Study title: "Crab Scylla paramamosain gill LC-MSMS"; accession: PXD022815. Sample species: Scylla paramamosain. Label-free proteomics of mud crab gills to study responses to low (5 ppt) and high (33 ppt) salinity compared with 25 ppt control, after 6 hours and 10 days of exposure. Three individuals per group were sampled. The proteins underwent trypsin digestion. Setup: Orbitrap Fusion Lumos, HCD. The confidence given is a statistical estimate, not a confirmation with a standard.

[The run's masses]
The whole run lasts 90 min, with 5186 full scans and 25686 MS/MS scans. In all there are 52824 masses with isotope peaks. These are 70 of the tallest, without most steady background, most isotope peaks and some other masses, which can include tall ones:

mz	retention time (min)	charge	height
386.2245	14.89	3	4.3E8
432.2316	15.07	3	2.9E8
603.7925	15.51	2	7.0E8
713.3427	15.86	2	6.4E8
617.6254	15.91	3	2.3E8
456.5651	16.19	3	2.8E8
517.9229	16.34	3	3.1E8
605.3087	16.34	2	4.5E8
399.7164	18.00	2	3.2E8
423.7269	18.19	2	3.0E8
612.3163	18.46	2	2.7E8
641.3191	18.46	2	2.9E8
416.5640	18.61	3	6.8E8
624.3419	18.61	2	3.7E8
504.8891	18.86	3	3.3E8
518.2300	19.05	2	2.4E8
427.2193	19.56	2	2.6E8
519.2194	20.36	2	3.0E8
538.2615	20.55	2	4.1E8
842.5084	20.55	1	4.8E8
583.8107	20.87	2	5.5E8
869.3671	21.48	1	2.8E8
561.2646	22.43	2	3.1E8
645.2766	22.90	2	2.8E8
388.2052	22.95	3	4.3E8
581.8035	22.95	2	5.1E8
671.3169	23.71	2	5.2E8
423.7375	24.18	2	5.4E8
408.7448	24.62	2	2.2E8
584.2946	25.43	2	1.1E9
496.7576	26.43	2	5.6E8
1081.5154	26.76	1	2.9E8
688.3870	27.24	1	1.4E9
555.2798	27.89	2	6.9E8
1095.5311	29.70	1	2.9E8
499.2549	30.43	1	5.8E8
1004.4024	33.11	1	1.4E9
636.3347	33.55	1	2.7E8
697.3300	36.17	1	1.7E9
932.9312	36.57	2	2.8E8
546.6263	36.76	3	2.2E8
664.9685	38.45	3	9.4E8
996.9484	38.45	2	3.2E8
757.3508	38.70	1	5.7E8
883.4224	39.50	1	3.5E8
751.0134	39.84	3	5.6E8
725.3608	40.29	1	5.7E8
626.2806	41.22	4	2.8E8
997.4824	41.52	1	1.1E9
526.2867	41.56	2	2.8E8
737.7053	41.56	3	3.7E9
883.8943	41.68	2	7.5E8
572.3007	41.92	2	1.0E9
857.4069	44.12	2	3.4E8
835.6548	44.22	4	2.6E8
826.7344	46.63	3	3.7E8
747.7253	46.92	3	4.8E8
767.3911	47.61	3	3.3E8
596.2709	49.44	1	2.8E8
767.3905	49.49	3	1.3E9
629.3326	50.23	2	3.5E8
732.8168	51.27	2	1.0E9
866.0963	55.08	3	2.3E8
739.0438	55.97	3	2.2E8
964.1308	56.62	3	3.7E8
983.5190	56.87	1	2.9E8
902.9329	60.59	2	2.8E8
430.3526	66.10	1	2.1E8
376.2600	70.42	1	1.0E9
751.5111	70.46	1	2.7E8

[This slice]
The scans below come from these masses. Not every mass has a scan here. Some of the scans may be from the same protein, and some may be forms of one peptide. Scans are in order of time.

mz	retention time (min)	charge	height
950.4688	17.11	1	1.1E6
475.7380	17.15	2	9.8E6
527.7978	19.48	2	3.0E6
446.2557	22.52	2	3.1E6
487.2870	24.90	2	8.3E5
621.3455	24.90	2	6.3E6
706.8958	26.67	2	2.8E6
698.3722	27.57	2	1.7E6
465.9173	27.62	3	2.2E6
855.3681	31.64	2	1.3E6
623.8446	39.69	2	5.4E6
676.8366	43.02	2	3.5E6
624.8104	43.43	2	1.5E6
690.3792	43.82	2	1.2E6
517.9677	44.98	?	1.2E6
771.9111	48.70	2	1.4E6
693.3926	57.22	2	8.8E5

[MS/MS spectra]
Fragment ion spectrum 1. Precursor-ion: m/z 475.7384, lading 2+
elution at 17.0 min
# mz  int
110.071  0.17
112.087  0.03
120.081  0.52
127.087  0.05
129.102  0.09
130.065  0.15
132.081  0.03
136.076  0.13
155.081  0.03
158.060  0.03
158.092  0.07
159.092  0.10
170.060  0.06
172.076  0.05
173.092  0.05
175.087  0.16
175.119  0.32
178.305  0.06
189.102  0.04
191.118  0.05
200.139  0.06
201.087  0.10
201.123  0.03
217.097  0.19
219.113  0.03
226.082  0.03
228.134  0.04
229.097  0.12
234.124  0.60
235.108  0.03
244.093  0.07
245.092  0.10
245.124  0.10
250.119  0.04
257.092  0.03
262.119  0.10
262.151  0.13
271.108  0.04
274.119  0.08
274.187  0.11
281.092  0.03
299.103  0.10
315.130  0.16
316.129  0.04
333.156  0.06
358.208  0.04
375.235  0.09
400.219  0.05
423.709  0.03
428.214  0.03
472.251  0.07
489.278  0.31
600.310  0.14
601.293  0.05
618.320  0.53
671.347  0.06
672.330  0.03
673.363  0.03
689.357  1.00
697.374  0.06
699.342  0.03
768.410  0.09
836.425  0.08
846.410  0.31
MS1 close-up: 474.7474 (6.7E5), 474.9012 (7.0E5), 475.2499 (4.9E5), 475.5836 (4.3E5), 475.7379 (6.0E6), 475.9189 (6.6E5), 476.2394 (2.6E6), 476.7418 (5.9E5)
Likeliest peptide: NFAENISR
Chance of being right: 99%
Protein: Alpha-1,4 glucan phosphorylase (O3P69_009645, A0AAW0SUC6)
Labelled peaks: imm. R-NH3 at 112.087 | imm. F at 120.081 | y1-NH3 at 158.092 | int. AE-CO at 173.092 | y1 at 175.119 | int. FA-CO at 191.118 | int. NI-CO at 200.139 | int. AE at 201.087 | int. IS at 201.123 | int. FA at 219.113 | int. EN-H2O at 226.082 | int. NI at 228.134 | a2 at 234.124 | int. EN at 244.093 | b2-NH3 at 245.092 | y2-NH3 at 245.124 | b2 at 262.119 | y2 at 262.151 | int. AEN at 315.130 | b3-NH3 at 316.129 | b3 at 333.156 | y3-NH3 at 358.208 | y3 at 375.235 | int. AENI at 428.214 | y4-NH3 at 472.251 | y4 at 489.278 | y5-H2O at 600.310 | y5-NH3 at 601.293 | y5 at 618.320 | y6-H2O at 671.347 | y6-NH3 at 672.330 | y6 at 689.357 | y7 at 836.425

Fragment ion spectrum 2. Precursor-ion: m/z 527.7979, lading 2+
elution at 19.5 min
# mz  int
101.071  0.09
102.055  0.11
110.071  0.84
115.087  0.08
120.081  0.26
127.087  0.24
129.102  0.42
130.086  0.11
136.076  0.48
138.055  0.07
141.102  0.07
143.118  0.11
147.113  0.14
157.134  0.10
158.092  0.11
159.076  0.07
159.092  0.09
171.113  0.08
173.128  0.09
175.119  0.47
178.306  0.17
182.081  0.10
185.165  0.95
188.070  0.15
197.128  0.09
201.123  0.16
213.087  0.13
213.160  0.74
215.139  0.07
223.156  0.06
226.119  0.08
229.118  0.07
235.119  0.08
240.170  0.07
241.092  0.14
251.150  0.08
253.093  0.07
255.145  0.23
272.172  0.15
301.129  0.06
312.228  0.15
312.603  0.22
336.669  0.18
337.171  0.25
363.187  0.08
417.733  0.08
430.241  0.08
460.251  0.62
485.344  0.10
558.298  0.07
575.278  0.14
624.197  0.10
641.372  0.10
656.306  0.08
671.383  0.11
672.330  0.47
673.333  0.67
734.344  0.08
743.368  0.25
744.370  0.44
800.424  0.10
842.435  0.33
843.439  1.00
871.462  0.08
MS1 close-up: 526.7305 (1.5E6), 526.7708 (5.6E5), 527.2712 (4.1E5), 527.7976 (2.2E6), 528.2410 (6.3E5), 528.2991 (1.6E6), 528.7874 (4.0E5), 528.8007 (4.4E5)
Likeliest peptide: LVVAPDTSPR
Chance of being right: 99%
Protein: S-formylglutathione hydrolase (O3P69_008535, A0AAW0SKI5)
Labelled peaks: y1-NH3 at 158.092 | y1 at 175.119 | a2 at 185.165 | b2 at 213.160 | y2-NH3 at 255.145 | y2 at 272.172 | b3 at 312.228 | y6++ at 336.669 | y4 at 460.251 | y5 at 575.278 | y6 at 672.330 | y7 at 743.368 | y8 at 842.435

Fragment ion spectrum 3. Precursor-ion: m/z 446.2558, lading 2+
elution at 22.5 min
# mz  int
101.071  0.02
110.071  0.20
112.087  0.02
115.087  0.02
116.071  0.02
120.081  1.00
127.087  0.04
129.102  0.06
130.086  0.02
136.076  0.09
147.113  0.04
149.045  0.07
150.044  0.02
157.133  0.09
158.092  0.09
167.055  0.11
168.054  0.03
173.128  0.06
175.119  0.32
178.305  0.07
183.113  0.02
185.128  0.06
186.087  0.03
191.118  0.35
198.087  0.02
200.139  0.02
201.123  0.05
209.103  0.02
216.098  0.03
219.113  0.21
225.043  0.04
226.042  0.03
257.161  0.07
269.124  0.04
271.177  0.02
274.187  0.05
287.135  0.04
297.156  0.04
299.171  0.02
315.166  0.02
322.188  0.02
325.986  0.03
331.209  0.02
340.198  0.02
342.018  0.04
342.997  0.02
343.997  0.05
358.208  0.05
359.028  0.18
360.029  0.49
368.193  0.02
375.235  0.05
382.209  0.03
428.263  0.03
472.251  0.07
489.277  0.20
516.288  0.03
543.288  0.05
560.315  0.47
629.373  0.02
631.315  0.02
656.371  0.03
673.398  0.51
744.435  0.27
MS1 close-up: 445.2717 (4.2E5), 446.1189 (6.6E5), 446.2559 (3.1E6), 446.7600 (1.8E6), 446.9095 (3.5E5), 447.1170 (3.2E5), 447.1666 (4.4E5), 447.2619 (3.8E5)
Likeliest peptide: FALANTVR
Chance of being right: 99%
Protein: Alpha-1,4 glucan phosphorylase (O3P69_009645, A0AAW0SUC6)
Labelled peaks: imm. R-NH3 at 112.087 | imm. F at 120.081 | int. AL-CO at 157.133 | y1-NH3 at 158.092 | int. TV-CO at 173.128 | y1 at 175.119 | int. TV-H2O at 183.113 | int. AL at 185.128 | int. AN at 186.087 | a2 at 191.118 | int. NT-H2O at 198.087 | int. TV at 201.123 | int. NT at 216.098 | b2 at 219.113 | y2-NH3 at 257.161 | int. ANT-H2O at 269.124 | y2 at 274.187 | int. ANT at 287.135 | int. NTV-H2O at 297.156 | int. LAN at 299.171 | int. NTV at 315.166 | y3-NH3 at 358.208 | y3 at 375.235 | y4-NH3 at 472.251 | y4 at 489.277 | y5-NH3 at 543.288 | y5 at 560.315 | y6-NH3 at 656.371 | y6 at 673.398 | y7 at 744.435

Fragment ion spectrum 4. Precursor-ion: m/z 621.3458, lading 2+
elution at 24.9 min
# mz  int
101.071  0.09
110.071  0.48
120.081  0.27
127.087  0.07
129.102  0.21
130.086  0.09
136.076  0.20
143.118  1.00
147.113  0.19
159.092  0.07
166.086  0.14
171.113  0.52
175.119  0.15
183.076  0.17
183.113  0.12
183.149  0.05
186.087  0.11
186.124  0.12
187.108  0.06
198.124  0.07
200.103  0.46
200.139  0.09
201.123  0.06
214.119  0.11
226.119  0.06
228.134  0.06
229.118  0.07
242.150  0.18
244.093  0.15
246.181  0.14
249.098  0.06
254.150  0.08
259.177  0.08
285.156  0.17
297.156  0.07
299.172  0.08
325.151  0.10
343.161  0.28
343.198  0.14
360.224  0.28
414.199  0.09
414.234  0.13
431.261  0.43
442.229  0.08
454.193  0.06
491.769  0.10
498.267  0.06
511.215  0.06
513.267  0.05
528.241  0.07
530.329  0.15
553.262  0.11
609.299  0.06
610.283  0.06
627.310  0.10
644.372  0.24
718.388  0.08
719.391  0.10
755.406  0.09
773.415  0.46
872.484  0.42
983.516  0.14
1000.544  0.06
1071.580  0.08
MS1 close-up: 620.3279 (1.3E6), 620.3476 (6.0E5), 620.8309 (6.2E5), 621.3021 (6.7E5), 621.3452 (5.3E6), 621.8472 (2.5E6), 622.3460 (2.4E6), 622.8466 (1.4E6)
Likeliest peptide: GIAQVENVANVK
Chance of being right: 99%
Protein: Alpha-1,4 glucan phosphorylase (O3P69_009645, A0AAW0SUC6)
Labelled peaks: imm. Q at 101.071 | y1-H2O at 129.102 | y1-NH3 at 130.086 | a2 at 143.118 | y1 at 147.113 | b2 at 171.113 | int. AN at 186.087 | int. NV-CO at 186.124 | int. AQ at 200.103 | int. QV-CO at 200.139 | int. VE-CO at 201.123 | int. NV at 214.119 | int. QV at 228.134 | int. VE at 229.118 | b3 at 242.150 | int. EN at 244.093 | y2 at 246.181 | int. NVA at 285.156 | int. AQV at 299.172 | int. VEN-H2O at 325.151 | int. VEN at 343.161 | y3-NH3 at 343.198 | y3 at 360.224 | int. ENVA at 414.199 | y4-NH3 at 414.234 | y4 at 431.261 | int. VENV at 442.229 | y9-H2O++ at 491.769 | y5 at 530.329 | y6 at 644.372 | y7-H2O at 755.406 | y7 at 773.415 | y8 at 872.484 | y9-NH3 at 983.516 | y9 at 1000.544 | y10 at 1071.580

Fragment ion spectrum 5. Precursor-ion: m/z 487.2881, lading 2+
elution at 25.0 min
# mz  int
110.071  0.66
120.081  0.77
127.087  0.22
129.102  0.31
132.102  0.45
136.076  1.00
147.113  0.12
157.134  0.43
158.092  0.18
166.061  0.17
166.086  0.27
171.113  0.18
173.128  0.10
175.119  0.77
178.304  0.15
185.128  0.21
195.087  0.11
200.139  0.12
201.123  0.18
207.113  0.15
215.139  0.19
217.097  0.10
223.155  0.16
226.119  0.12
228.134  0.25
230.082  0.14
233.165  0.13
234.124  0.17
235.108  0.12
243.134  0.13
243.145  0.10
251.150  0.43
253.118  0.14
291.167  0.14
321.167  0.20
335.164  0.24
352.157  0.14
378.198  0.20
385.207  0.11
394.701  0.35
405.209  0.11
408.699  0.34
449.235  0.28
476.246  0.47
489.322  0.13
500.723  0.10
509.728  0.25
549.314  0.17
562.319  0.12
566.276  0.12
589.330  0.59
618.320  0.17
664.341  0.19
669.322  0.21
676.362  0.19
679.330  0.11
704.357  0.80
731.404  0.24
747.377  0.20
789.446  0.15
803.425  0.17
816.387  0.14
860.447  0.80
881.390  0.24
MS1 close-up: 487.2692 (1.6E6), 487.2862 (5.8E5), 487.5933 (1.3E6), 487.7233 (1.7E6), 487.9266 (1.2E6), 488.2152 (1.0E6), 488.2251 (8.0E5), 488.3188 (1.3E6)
Likeliest peptide: ALLNIASSGK
Chance of being right: 90%
Protein: Alpha-1,4 glucan phosphorylase (O3P69_009645, A0AAW0SUC6)
Labelled peaks: y1-H2O at 129.102 | y1 at 147.113 | a2 at 157.134 | b2 at 185.128 | y3 at 291.167 | y4 at 378.198 | y5 at 449.235 | y6 at 562.319 | y7 at 676.362 | y8 at 789.446

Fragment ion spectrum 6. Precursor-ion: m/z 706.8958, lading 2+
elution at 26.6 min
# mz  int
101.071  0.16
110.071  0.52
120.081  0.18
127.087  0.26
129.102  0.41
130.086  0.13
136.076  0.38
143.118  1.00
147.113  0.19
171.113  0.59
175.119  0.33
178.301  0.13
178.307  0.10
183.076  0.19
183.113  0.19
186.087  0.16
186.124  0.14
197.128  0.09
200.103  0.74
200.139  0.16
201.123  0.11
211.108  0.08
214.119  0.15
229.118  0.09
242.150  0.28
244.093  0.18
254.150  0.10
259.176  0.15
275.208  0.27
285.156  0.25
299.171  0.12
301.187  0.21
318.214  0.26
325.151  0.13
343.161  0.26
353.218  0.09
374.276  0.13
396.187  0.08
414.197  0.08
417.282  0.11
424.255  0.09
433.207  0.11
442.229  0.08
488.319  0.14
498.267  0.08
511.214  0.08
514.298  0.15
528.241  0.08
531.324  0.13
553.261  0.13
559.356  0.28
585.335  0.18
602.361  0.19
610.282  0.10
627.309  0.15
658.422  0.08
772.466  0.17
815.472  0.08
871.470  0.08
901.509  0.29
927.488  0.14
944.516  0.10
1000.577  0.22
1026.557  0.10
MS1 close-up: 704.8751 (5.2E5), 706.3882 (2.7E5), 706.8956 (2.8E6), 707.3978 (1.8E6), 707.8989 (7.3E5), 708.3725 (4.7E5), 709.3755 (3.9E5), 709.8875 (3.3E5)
Likeliest peptide: unidentified

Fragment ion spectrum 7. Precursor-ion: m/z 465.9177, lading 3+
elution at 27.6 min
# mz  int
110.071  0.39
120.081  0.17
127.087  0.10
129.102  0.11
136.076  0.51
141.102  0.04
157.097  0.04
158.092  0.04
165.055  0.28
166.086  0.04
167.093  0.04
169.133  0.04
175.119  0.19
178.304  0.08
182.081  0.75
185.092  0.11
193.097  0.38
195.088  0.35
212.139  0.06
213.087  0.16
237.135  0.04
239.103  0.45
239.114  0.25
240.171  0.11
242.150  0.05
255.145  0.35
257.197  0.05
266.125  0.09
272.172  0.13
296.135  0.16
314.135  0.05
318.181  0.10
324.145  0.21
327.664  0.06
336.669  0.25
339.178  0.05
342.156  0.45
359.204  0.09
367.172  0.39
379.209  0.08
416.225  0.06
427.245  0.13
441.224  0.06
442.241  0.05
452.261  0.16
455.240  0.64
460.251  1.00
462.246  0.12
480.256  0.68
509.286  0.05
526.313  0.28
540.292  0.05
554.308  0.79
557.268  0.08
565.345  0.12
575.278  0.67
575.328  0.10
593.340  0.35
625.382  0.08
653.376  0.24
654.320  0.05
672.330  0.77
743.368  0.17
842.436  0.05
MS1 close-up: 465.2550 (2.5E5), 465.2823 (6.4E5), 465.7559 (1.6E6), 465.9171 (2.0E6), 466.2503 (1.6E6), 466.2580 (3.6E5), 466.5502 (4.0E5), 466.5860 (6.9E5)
Against scan 2, the neutral mass is about 341.15 Da heavier. The peaks in common include scan 2's y1, y2, y4, y5, y6, y6++, y7 and y8. Moved by the same mass: that scan's b2 to 554.308 (b5 here), b3 to 653.376 (b6 here).
Likeliest peptide: HGFLVVAPDTSPR
Chance of being right: 99%
Protein: S-formylglutathione hydrolase (O3P69_008535, A0AAW0SKI5)
Labelled peaks: imm. H at 110.071 | imm. F at 120.081 | int. SP-CO at 157.097 | y1-NH3 at 158.092 | a2 at 167.093 | y1 at 175.119 | int. SP at 185.092 | b2 at 195.088 | int. PD at 213.087 | y2-NH3 at 255.145 | y2 at 272.172 | int. PDT at 314.135 | int. GFL at 318.181 | b3-H2O at 324.145 | y6-H2O++ at 327.664 | y6++ at 336.669 | b3 at 342.156 | y3 at 359.204 | a4 at 427.245 | y4-H2O at 442.241 | b4 at 455.240 | y4 at 460.251 | y9-H2O++ at 462.246 | a5 at 526.313 | b5 at 554.308 | y5-H2O at 557.268 | y5 at 575.278 | a6 at 625.382 | b6 at 653.376 | y6-H2O at 654.320 | y6 at 672.330 | y7 at 743.368 | y8 at 842.436

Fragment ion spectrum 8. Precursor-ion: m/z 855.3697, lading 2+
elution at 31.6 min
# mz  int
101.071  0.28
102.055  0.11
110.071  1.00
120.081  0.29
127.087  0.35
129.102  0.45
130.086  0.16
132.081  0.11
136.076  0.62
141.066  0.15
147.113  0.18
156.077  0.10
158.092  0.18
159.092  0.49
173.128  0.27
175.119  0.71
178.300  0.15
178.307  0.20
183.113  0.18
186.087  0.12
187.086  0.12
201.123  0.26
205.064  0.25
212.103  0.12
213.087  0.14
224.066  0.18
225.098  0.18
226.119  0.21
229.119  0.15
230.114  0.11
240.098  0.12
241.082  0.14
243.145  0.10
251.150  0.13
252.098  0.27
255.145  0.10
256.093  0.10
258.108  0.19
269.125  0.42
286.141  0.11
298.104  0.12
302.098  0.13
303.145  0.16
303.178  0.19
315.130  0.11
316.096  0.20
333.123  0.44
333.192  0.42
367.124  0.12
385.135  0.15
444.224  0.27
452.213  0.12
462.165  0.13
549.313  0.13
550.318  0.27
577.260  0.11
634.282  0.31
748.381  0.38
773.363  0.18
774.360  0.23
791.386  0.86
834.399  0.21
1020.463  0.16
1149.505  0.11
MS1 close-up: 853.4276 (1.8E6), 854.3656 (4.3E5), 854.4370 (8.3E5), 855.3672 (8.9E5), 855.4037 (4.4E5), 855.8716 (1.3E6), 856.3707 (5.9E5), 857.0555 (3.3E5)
Likeliest peptide: M[Oxidation]GQEVEADSLGDEWK
Chance of being right: 99%
Protein: 40S ribosomal protein S6 (O3P69_016001, A0AAW0TB52)
Labelled peaks: imm. Q at 101.071 | imm. E at 102.055 | y1-H2O at 129.102 | y1-NH3 at 130.086 | b2-CH4SO at 141.066 | y1 at 147.113 | imm. W at 159.092 | b2 at 205.064 | b3-CH4SO at 269.125 | int. LGD at 286.141 | int. GDE at 302.098 | int. GQE at 315.130 | b3-NH3 at 316.096 | b3 at 333.123 | y2 at 333.192 | y3-H2O at 444.224 | b4 at 462.165 | y4 at 577.260 | y5 at 634.282 | y7 at 834.399 | y9 at 1020.463 | y10 at 1149.505

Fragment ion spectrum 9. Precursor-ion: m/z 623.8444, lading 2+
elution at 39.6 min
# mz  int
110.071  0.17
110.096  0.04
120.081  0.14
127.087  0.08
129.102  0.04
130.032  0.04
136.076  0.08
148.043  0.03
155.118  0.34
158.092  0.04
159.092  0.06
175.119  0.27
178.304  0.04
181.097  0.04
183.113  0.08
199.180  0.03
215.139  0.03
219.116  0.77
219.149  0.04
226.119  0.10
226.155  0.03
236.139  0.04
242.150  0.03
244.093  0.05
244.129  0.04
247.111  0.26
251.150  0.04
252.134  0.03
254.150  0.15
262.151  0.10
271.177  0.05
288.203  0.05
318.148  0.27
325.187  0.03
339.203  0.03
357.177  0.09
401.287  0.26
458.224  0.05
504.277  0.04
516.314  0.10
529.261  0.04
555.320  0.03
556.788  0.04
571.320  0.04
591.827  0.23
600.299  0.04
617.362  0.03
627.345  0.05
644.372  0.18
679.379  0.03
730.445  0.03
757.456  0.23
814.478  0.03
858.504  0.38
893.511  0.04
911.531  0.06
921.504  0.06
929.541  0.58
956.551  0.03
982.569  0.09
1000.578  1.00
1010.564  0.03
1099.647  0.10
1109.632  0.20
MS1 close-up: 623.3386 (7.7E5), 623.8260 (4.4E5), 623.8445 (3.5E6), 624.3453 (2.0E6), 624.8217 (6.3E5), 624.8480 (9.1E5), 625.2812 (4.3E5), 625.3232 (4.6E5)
Likeliest peptide: M[Oxidation]VAATLQDIIR
Chance of being right: 99%
Protein: Alpha-1,4 glucan phosphorylase (O3P69_009645, A0AAW0SUC6)
Labelled peaks: y1-NH3 at 158.092 | y1 at 175.119 | b2-CH4SO at 183.113 | int. TL at 215.139 | a2 at 219.116 | int. AAT-H2O at 226.119 | int. LQ at 242.150 | int. QD at 244.093 | int. AAT at 244.129 | b2 at 247.111 | b3-CH4SO at 254.150 | y2-NH3 at 271.177 | y2 at 288.203 | b3 at 318.148 | b4-CH4SO at 325.187 | int. LQD at 357.177 | y3 at 401.287 | int. TLQD at 458.224 | y4 at 516.314 | y5-NH3 at 627.345 | y5 at 644.372 | y6 at 757.456 | y7 at 858.504 | y8-H2O at 911.531 | y8 at 929.541 | y9-H2O at 982.569 | y9 at 1000.578 | y10 at 1099.647

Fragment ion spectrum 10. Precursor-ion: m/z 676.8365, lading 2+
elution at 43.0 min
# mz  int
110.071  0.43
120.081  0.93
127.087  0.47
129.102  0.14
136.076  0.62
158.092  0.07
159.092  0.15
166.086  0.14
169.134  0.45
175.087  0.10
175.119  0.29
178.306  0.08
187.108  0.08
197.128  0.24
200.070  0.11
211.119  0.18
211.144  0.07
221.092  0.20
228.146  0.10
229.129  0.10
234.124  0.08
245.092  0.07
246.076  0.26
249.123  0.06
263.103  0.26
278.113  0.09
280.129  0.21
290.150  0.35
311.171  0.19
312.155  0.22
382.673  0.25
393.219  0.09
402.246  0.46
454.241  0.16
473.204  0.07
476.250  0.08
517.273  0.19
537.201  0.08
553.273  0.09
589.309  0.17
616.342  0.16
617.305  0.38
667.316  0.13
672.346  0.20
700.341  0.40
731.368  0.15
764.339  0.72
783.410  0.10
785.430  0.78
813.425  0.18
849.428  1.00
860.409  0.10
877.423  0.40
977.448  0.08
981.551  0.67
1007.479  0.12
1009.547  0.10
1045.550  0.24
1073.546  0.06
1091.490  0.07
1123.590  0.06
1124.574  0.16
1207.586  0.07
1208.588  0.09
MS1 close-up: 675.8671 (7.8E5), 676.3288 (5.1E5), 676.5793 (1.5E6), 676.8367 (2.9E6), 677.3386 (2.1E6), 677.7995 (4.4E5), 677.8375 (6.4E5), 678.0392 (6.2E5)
Likeliest peptide: ARPEYM[Oxidation]IPVNF
Chance of being right: 99%
Protein: Alpha-1,4 glucan phosphorylase (O3P69_009645, A0AAW0SUC6)
Labelled peaks: imm. F at 120.081 | imm. Y at 136.076 | y1 at 166.086 | b2-NH3 at 211.119 | b2 at 228.146 | y2-NH3 at 263.103 | y2 at 280.129 | int. PVN at 311.171 | b6++ at 382.673 | b4 at 454.241 | y4 at 476.250 | int. PEYM[Oxidation] at 537.201 | a5 at 589.309 | b5 at 617.305 | b6-CH4SO at 700.341 | b6 at 764.339 | b7-CH4SO at 813.425 | a7 at 849.428 | b7 at 877.423 | b9-CH4SO at 1009.547 | a9 at 1045.550 | b9 at 1073.546 | b10-CH4SO at 1123.590

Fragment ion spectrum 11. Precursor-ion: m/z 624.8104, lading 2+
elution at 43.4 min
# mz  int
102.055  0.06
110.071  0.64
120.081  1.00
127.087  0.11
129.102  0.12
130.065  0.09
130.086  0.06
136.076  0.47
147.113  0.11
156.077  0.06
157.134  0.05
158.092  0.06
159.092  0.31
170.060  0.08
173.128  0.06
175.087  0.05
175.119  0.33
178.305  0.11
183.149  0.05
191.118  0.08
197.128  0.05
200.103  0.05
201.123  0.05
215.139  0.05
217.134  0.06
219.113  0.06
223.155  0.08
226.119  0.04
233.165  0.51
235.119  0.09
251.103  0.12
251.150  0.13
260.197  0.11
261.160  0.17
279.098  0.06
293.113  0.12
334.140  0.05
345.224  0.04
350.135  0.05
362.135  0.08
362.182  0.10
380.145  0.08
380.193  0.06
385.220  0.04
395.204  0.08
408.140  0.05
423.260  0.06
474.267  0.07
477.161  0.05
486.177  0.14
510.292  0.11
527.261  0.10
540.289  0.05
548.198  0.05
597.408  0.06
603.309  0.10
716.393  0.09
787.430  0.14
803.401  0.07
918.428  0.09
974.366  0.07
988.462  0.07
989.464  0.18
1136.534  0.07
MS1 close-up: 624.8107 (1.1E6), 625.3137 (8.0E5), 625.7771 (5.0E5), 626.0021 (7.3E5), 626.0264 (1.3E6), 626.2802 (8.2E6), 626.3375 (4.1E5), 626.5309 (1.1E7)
Likeliest peptide: LFADYESYIK
Chance of being right: 80%
Protein: Alpha-1,4 glucan phosphorylase (O3P69_009645, A0AAW0SUC6), if the peptide is right
Labelled peaks: imm. E at 102.055 | imm. F at 120.081 | y1-H2O at 129.102 | y1-NH3 at 130.086 | imm. Y at 136.076 | y1 at 147.113 | a2 at 233.165 | y2 at 260.197 | b2 at 261.160 | int. FAD at 334.140 | int. ADY at 350.135 | int. YES-H2O at 362.135 | int. YES at 380.145 | int. DYE at 408.140 | y3 at 423.260 | y4 at 510.292 | y8 at 988.462

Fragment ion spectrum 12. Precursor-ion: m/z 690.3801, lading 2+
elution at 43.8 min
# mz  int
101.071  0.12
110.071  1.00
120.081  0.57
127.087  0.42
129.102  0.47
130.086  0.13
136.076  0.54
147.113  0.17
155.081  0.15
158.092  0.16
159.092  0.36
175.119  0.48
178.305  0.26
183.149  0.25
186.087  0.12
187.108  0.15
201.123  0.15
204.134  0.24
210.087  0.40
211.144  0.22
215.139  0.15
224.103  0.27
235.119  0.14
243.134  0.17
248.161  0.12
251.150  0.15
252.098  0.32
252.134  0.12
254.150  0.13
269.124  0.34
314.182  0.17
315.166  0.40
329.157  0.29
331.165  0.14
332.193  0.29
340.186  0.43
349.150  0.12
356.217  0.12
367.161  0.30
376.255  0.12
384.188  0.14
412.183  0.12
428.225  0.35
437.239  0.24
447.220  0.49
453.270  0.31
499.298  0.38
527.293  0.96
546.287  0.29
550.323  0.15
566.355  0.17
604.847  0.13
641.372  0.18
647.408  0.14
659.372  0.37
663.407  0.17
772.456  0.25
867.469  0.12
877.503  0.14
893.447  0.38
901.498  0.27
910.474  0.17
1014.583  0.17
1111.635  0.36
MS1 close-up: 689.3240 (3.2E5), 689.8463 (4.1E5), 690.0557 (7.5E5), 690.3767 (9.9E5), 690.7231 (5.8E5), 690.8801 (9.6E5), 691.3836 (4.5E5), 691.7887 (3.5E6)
Likeliest peptide: NGPPLEILVDQGK
Chance of being right: 99%
Protein: S-formylglutathione hydrolase (O3P69_008535, A0AAW0SKI5)
Labelled peaks: imm. Q at 101.071 | y1-H2O at 129.102 | y1-NH3 at 130.086 | y1 at 147.113 | y2-NH3 at 187.108 | y2 at 204.134 | b3-NH3 at 252.098 | int. GPP at 252.134 | b3 at 269.124 | y3-H2O at 314.182 | y3-NH3 at 315.166 | y3 at 332.193 | int. PLE at 340.186 | b4-NH3 at 349.150 | int. LEI at 356.217 | int. PPLE at 437.239 | y4 at 447.220 | int. PLEI at 453.270 | y5 at 546.287 | int. PPLEI at 550.323 | int. PLEIL at 566.355 | y11++ at 604.847 | y6 at 659.372 | int. PPLEIL at 663.407 | y7 at 772.456 | y8 at 901.498 | y9 at 1014.583 | y10 at 1111.635

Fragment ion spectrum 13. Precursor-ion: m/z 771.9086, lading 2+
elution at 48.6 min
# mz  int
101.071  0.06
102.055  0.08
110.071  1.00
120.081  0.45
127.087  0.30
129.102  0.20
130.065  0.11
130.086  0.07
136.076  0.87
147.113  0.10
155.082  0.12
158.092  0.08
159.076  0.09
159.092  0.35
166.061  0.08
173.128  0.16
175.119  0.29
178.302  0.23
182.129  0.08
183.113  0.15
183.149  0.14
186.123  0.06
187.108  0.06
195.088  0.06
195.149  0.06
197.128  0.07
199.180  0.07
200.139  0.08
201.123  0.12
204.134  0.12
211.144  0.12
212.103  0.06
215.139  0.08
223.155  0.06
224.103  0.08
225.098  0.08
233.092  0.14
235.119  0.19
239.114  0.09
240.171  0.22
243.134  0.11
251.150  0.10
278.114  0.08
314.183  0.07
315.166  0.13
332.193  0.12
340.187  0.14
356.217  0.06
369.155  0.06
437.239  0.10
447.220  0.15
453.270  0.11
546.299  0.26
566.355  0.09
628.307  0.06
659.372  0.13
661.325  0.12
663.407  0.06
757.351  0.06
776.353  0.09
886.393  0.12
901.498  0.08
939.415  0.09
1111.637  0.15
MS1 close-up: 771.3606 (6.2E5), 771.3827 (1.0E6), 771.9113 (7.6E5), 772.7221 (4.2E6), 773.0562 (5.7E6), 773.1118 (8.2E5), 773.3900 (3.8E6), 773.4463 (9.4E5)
Against scan 12, the neutral mass is about 163.06 Da heavier. Recurring here: that scan's y1, y2, y3, y4, y6, y8 and y10.
Likeliest peptide: YNGPPLEILVDQGK
Chance of being right: 99%
Protein: S-formylglutathione hydrolase (O3P69_008535, A0AAW0SKI5)
Labelled peaks: imm. Q at 101.071 | imm. E at 102.055 | y1-H2O at 129.102 | y1-NH3 at 130.086 | imm. Y at 136.076 | y1 at 147.113 | y2-H2O at 186.123 | y2-NH3 at 187.108 | y2 at 204.134 | b2 at 278.114 | y3-H2O at 314.183 | y3-NH3 at 315.166 | y3 at 332.193 | int. PLE at 340.187 | int. LEI at 356.217 | int. PPLE at 437.239 | y4 at 447.220 | int. PLEI at 453.270 | int. PLEIL at 566.355 | y6 at 659.372 | int. PPLEIL at 663.407 | y8 at 901.498 | y10 at 1111.637

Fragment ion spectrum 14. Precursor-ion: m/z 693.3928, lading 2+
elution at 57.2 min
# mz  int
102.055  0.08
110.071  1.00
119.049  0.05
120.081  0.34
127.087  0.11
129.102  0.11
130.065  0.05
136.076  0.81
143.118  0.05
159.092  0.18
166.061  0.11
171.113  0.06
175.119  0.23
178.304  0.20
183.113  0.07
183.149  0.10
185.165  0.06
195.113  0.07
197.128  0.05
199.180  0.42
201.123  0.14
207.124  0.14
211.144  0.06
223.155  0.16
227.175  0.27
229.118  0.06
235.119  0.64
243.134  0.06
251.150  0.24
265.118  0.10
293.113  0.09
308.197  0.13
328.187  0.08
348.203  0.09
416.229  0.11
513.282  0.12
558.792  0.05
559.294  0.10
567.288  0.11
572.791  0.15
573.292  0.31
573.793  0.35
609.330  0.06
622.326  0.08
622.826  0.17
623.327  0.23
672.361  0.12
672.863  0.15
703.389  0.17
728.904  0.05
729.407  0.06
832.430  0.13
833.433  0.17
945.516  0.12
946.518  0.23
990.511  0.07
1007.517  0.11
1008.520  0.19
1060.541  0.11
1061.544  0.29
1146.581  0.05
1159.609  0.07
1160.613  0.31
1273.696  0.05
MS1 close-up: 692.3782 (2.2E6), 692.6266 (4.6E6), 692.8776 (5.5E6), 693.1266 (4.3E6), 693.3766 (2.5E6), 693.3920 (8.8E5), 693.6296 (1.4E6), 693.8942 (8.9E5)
Likeliest peptide: ILVDIEGLTWAR
Chance of being right: 99%
Protein: Alpha-1,4 glucan phosphorylase (O3P69_009645, A0AAW0SUC6)
Labelled peaks: imm. E at 102.055 | imm. W at 159.092 | y1 at 175.119 | a2 at 199.180 | b2 at 227.175 | y6 at 703.389 | y7 at 832.430 | y8 at 945.516 | y9 at 1060.541 | y10 at 1159.609

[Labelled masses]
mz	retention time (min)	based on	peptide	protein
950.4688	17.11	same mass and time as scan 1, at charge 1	NFAENISR	Alpha-1,4 glucan phosphorylase (A0AAW0SUC6)
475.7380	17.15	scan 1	NFAENISR	Alpha-1,4 glucan phosphorylase (A0AAW0SUC6)
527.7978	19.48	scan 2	LVVAPDTSPR	S-formylglutathione hydrolase (A0AAW0SKI5)
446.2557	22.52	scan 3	FALANTVR	Alpha-1,4 glucan phosphorylase (A0AAW0SUC6)
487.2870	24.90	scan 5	ALLNIASSGK	Alpha-1,4 glucan phosphorylase (A0AAW0SUC6)
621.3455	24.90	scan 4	GIAQVENVANVK	Alpha-1,4 glucan phosphorylase (A0AAW0SUC6)
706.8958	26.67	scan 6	no label	-
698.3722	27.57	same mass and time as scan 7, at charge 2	HGFLVVAPDTSPR	S-formylglutathione hydrolase (A0AAW0SKI5)
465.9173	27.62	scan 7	HGFLVVAPDTSPR	S-formylglutathione hydrolase (A0AAW0SKI5)
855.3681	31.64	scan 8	M[Oxidation]GQEVEADSLGDEWK	40S ribosomal protein S6 (A0AAW0TB52)
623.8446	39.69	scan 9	M[Oxidation]VAATLQDIIR	Alpha-1,4 glucan phosphorylase (A0AAW0SUC6)
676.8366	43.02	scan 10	ARPEYM[Oxidation]IPVNF	Alpha-1,4 glucan phosphorylase (A0AAW0SUC6)
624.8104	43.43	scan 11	LFADYESYIK (uncertain)	Alpha-1,4 glucan phosphorylase (A0AAW0SUC6), if the peptide is right
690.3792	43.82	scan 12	NGPPLEILVDQGK	S-formylglutathione hydrolase (A0AAW0SKI5)
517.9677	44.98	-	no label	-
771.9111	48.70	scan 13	YNGPPLEILVDQGK	S-formylglutathione hydrolase (A0AAW0SKI5)
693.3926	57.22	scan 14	ILVDIEGLTWAR	Alpha-1,4 glucan phosphorylase (A0AAW0SUC6)

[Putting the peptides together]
- Scans 1, 3, 4, 5, 9, 10 and 14: 7 peptides of Alpha-1,4 glucan phosphorylase (O3P69_009645, A0AAW0SUC6). These scans cover residues 18-29, 54-61, 193-203, 271-278, 300-310, 353-364 and 802-811 of its 849 residues. Scan 11 may belong here too.
- Scans 2, 7, 12 and 13: 4 peptides of S-formylglutathione hydrolase (O3P69_008535, A0AAW0SKI5). These scans cover residues 106-118 and 244-257 of its 315 residues.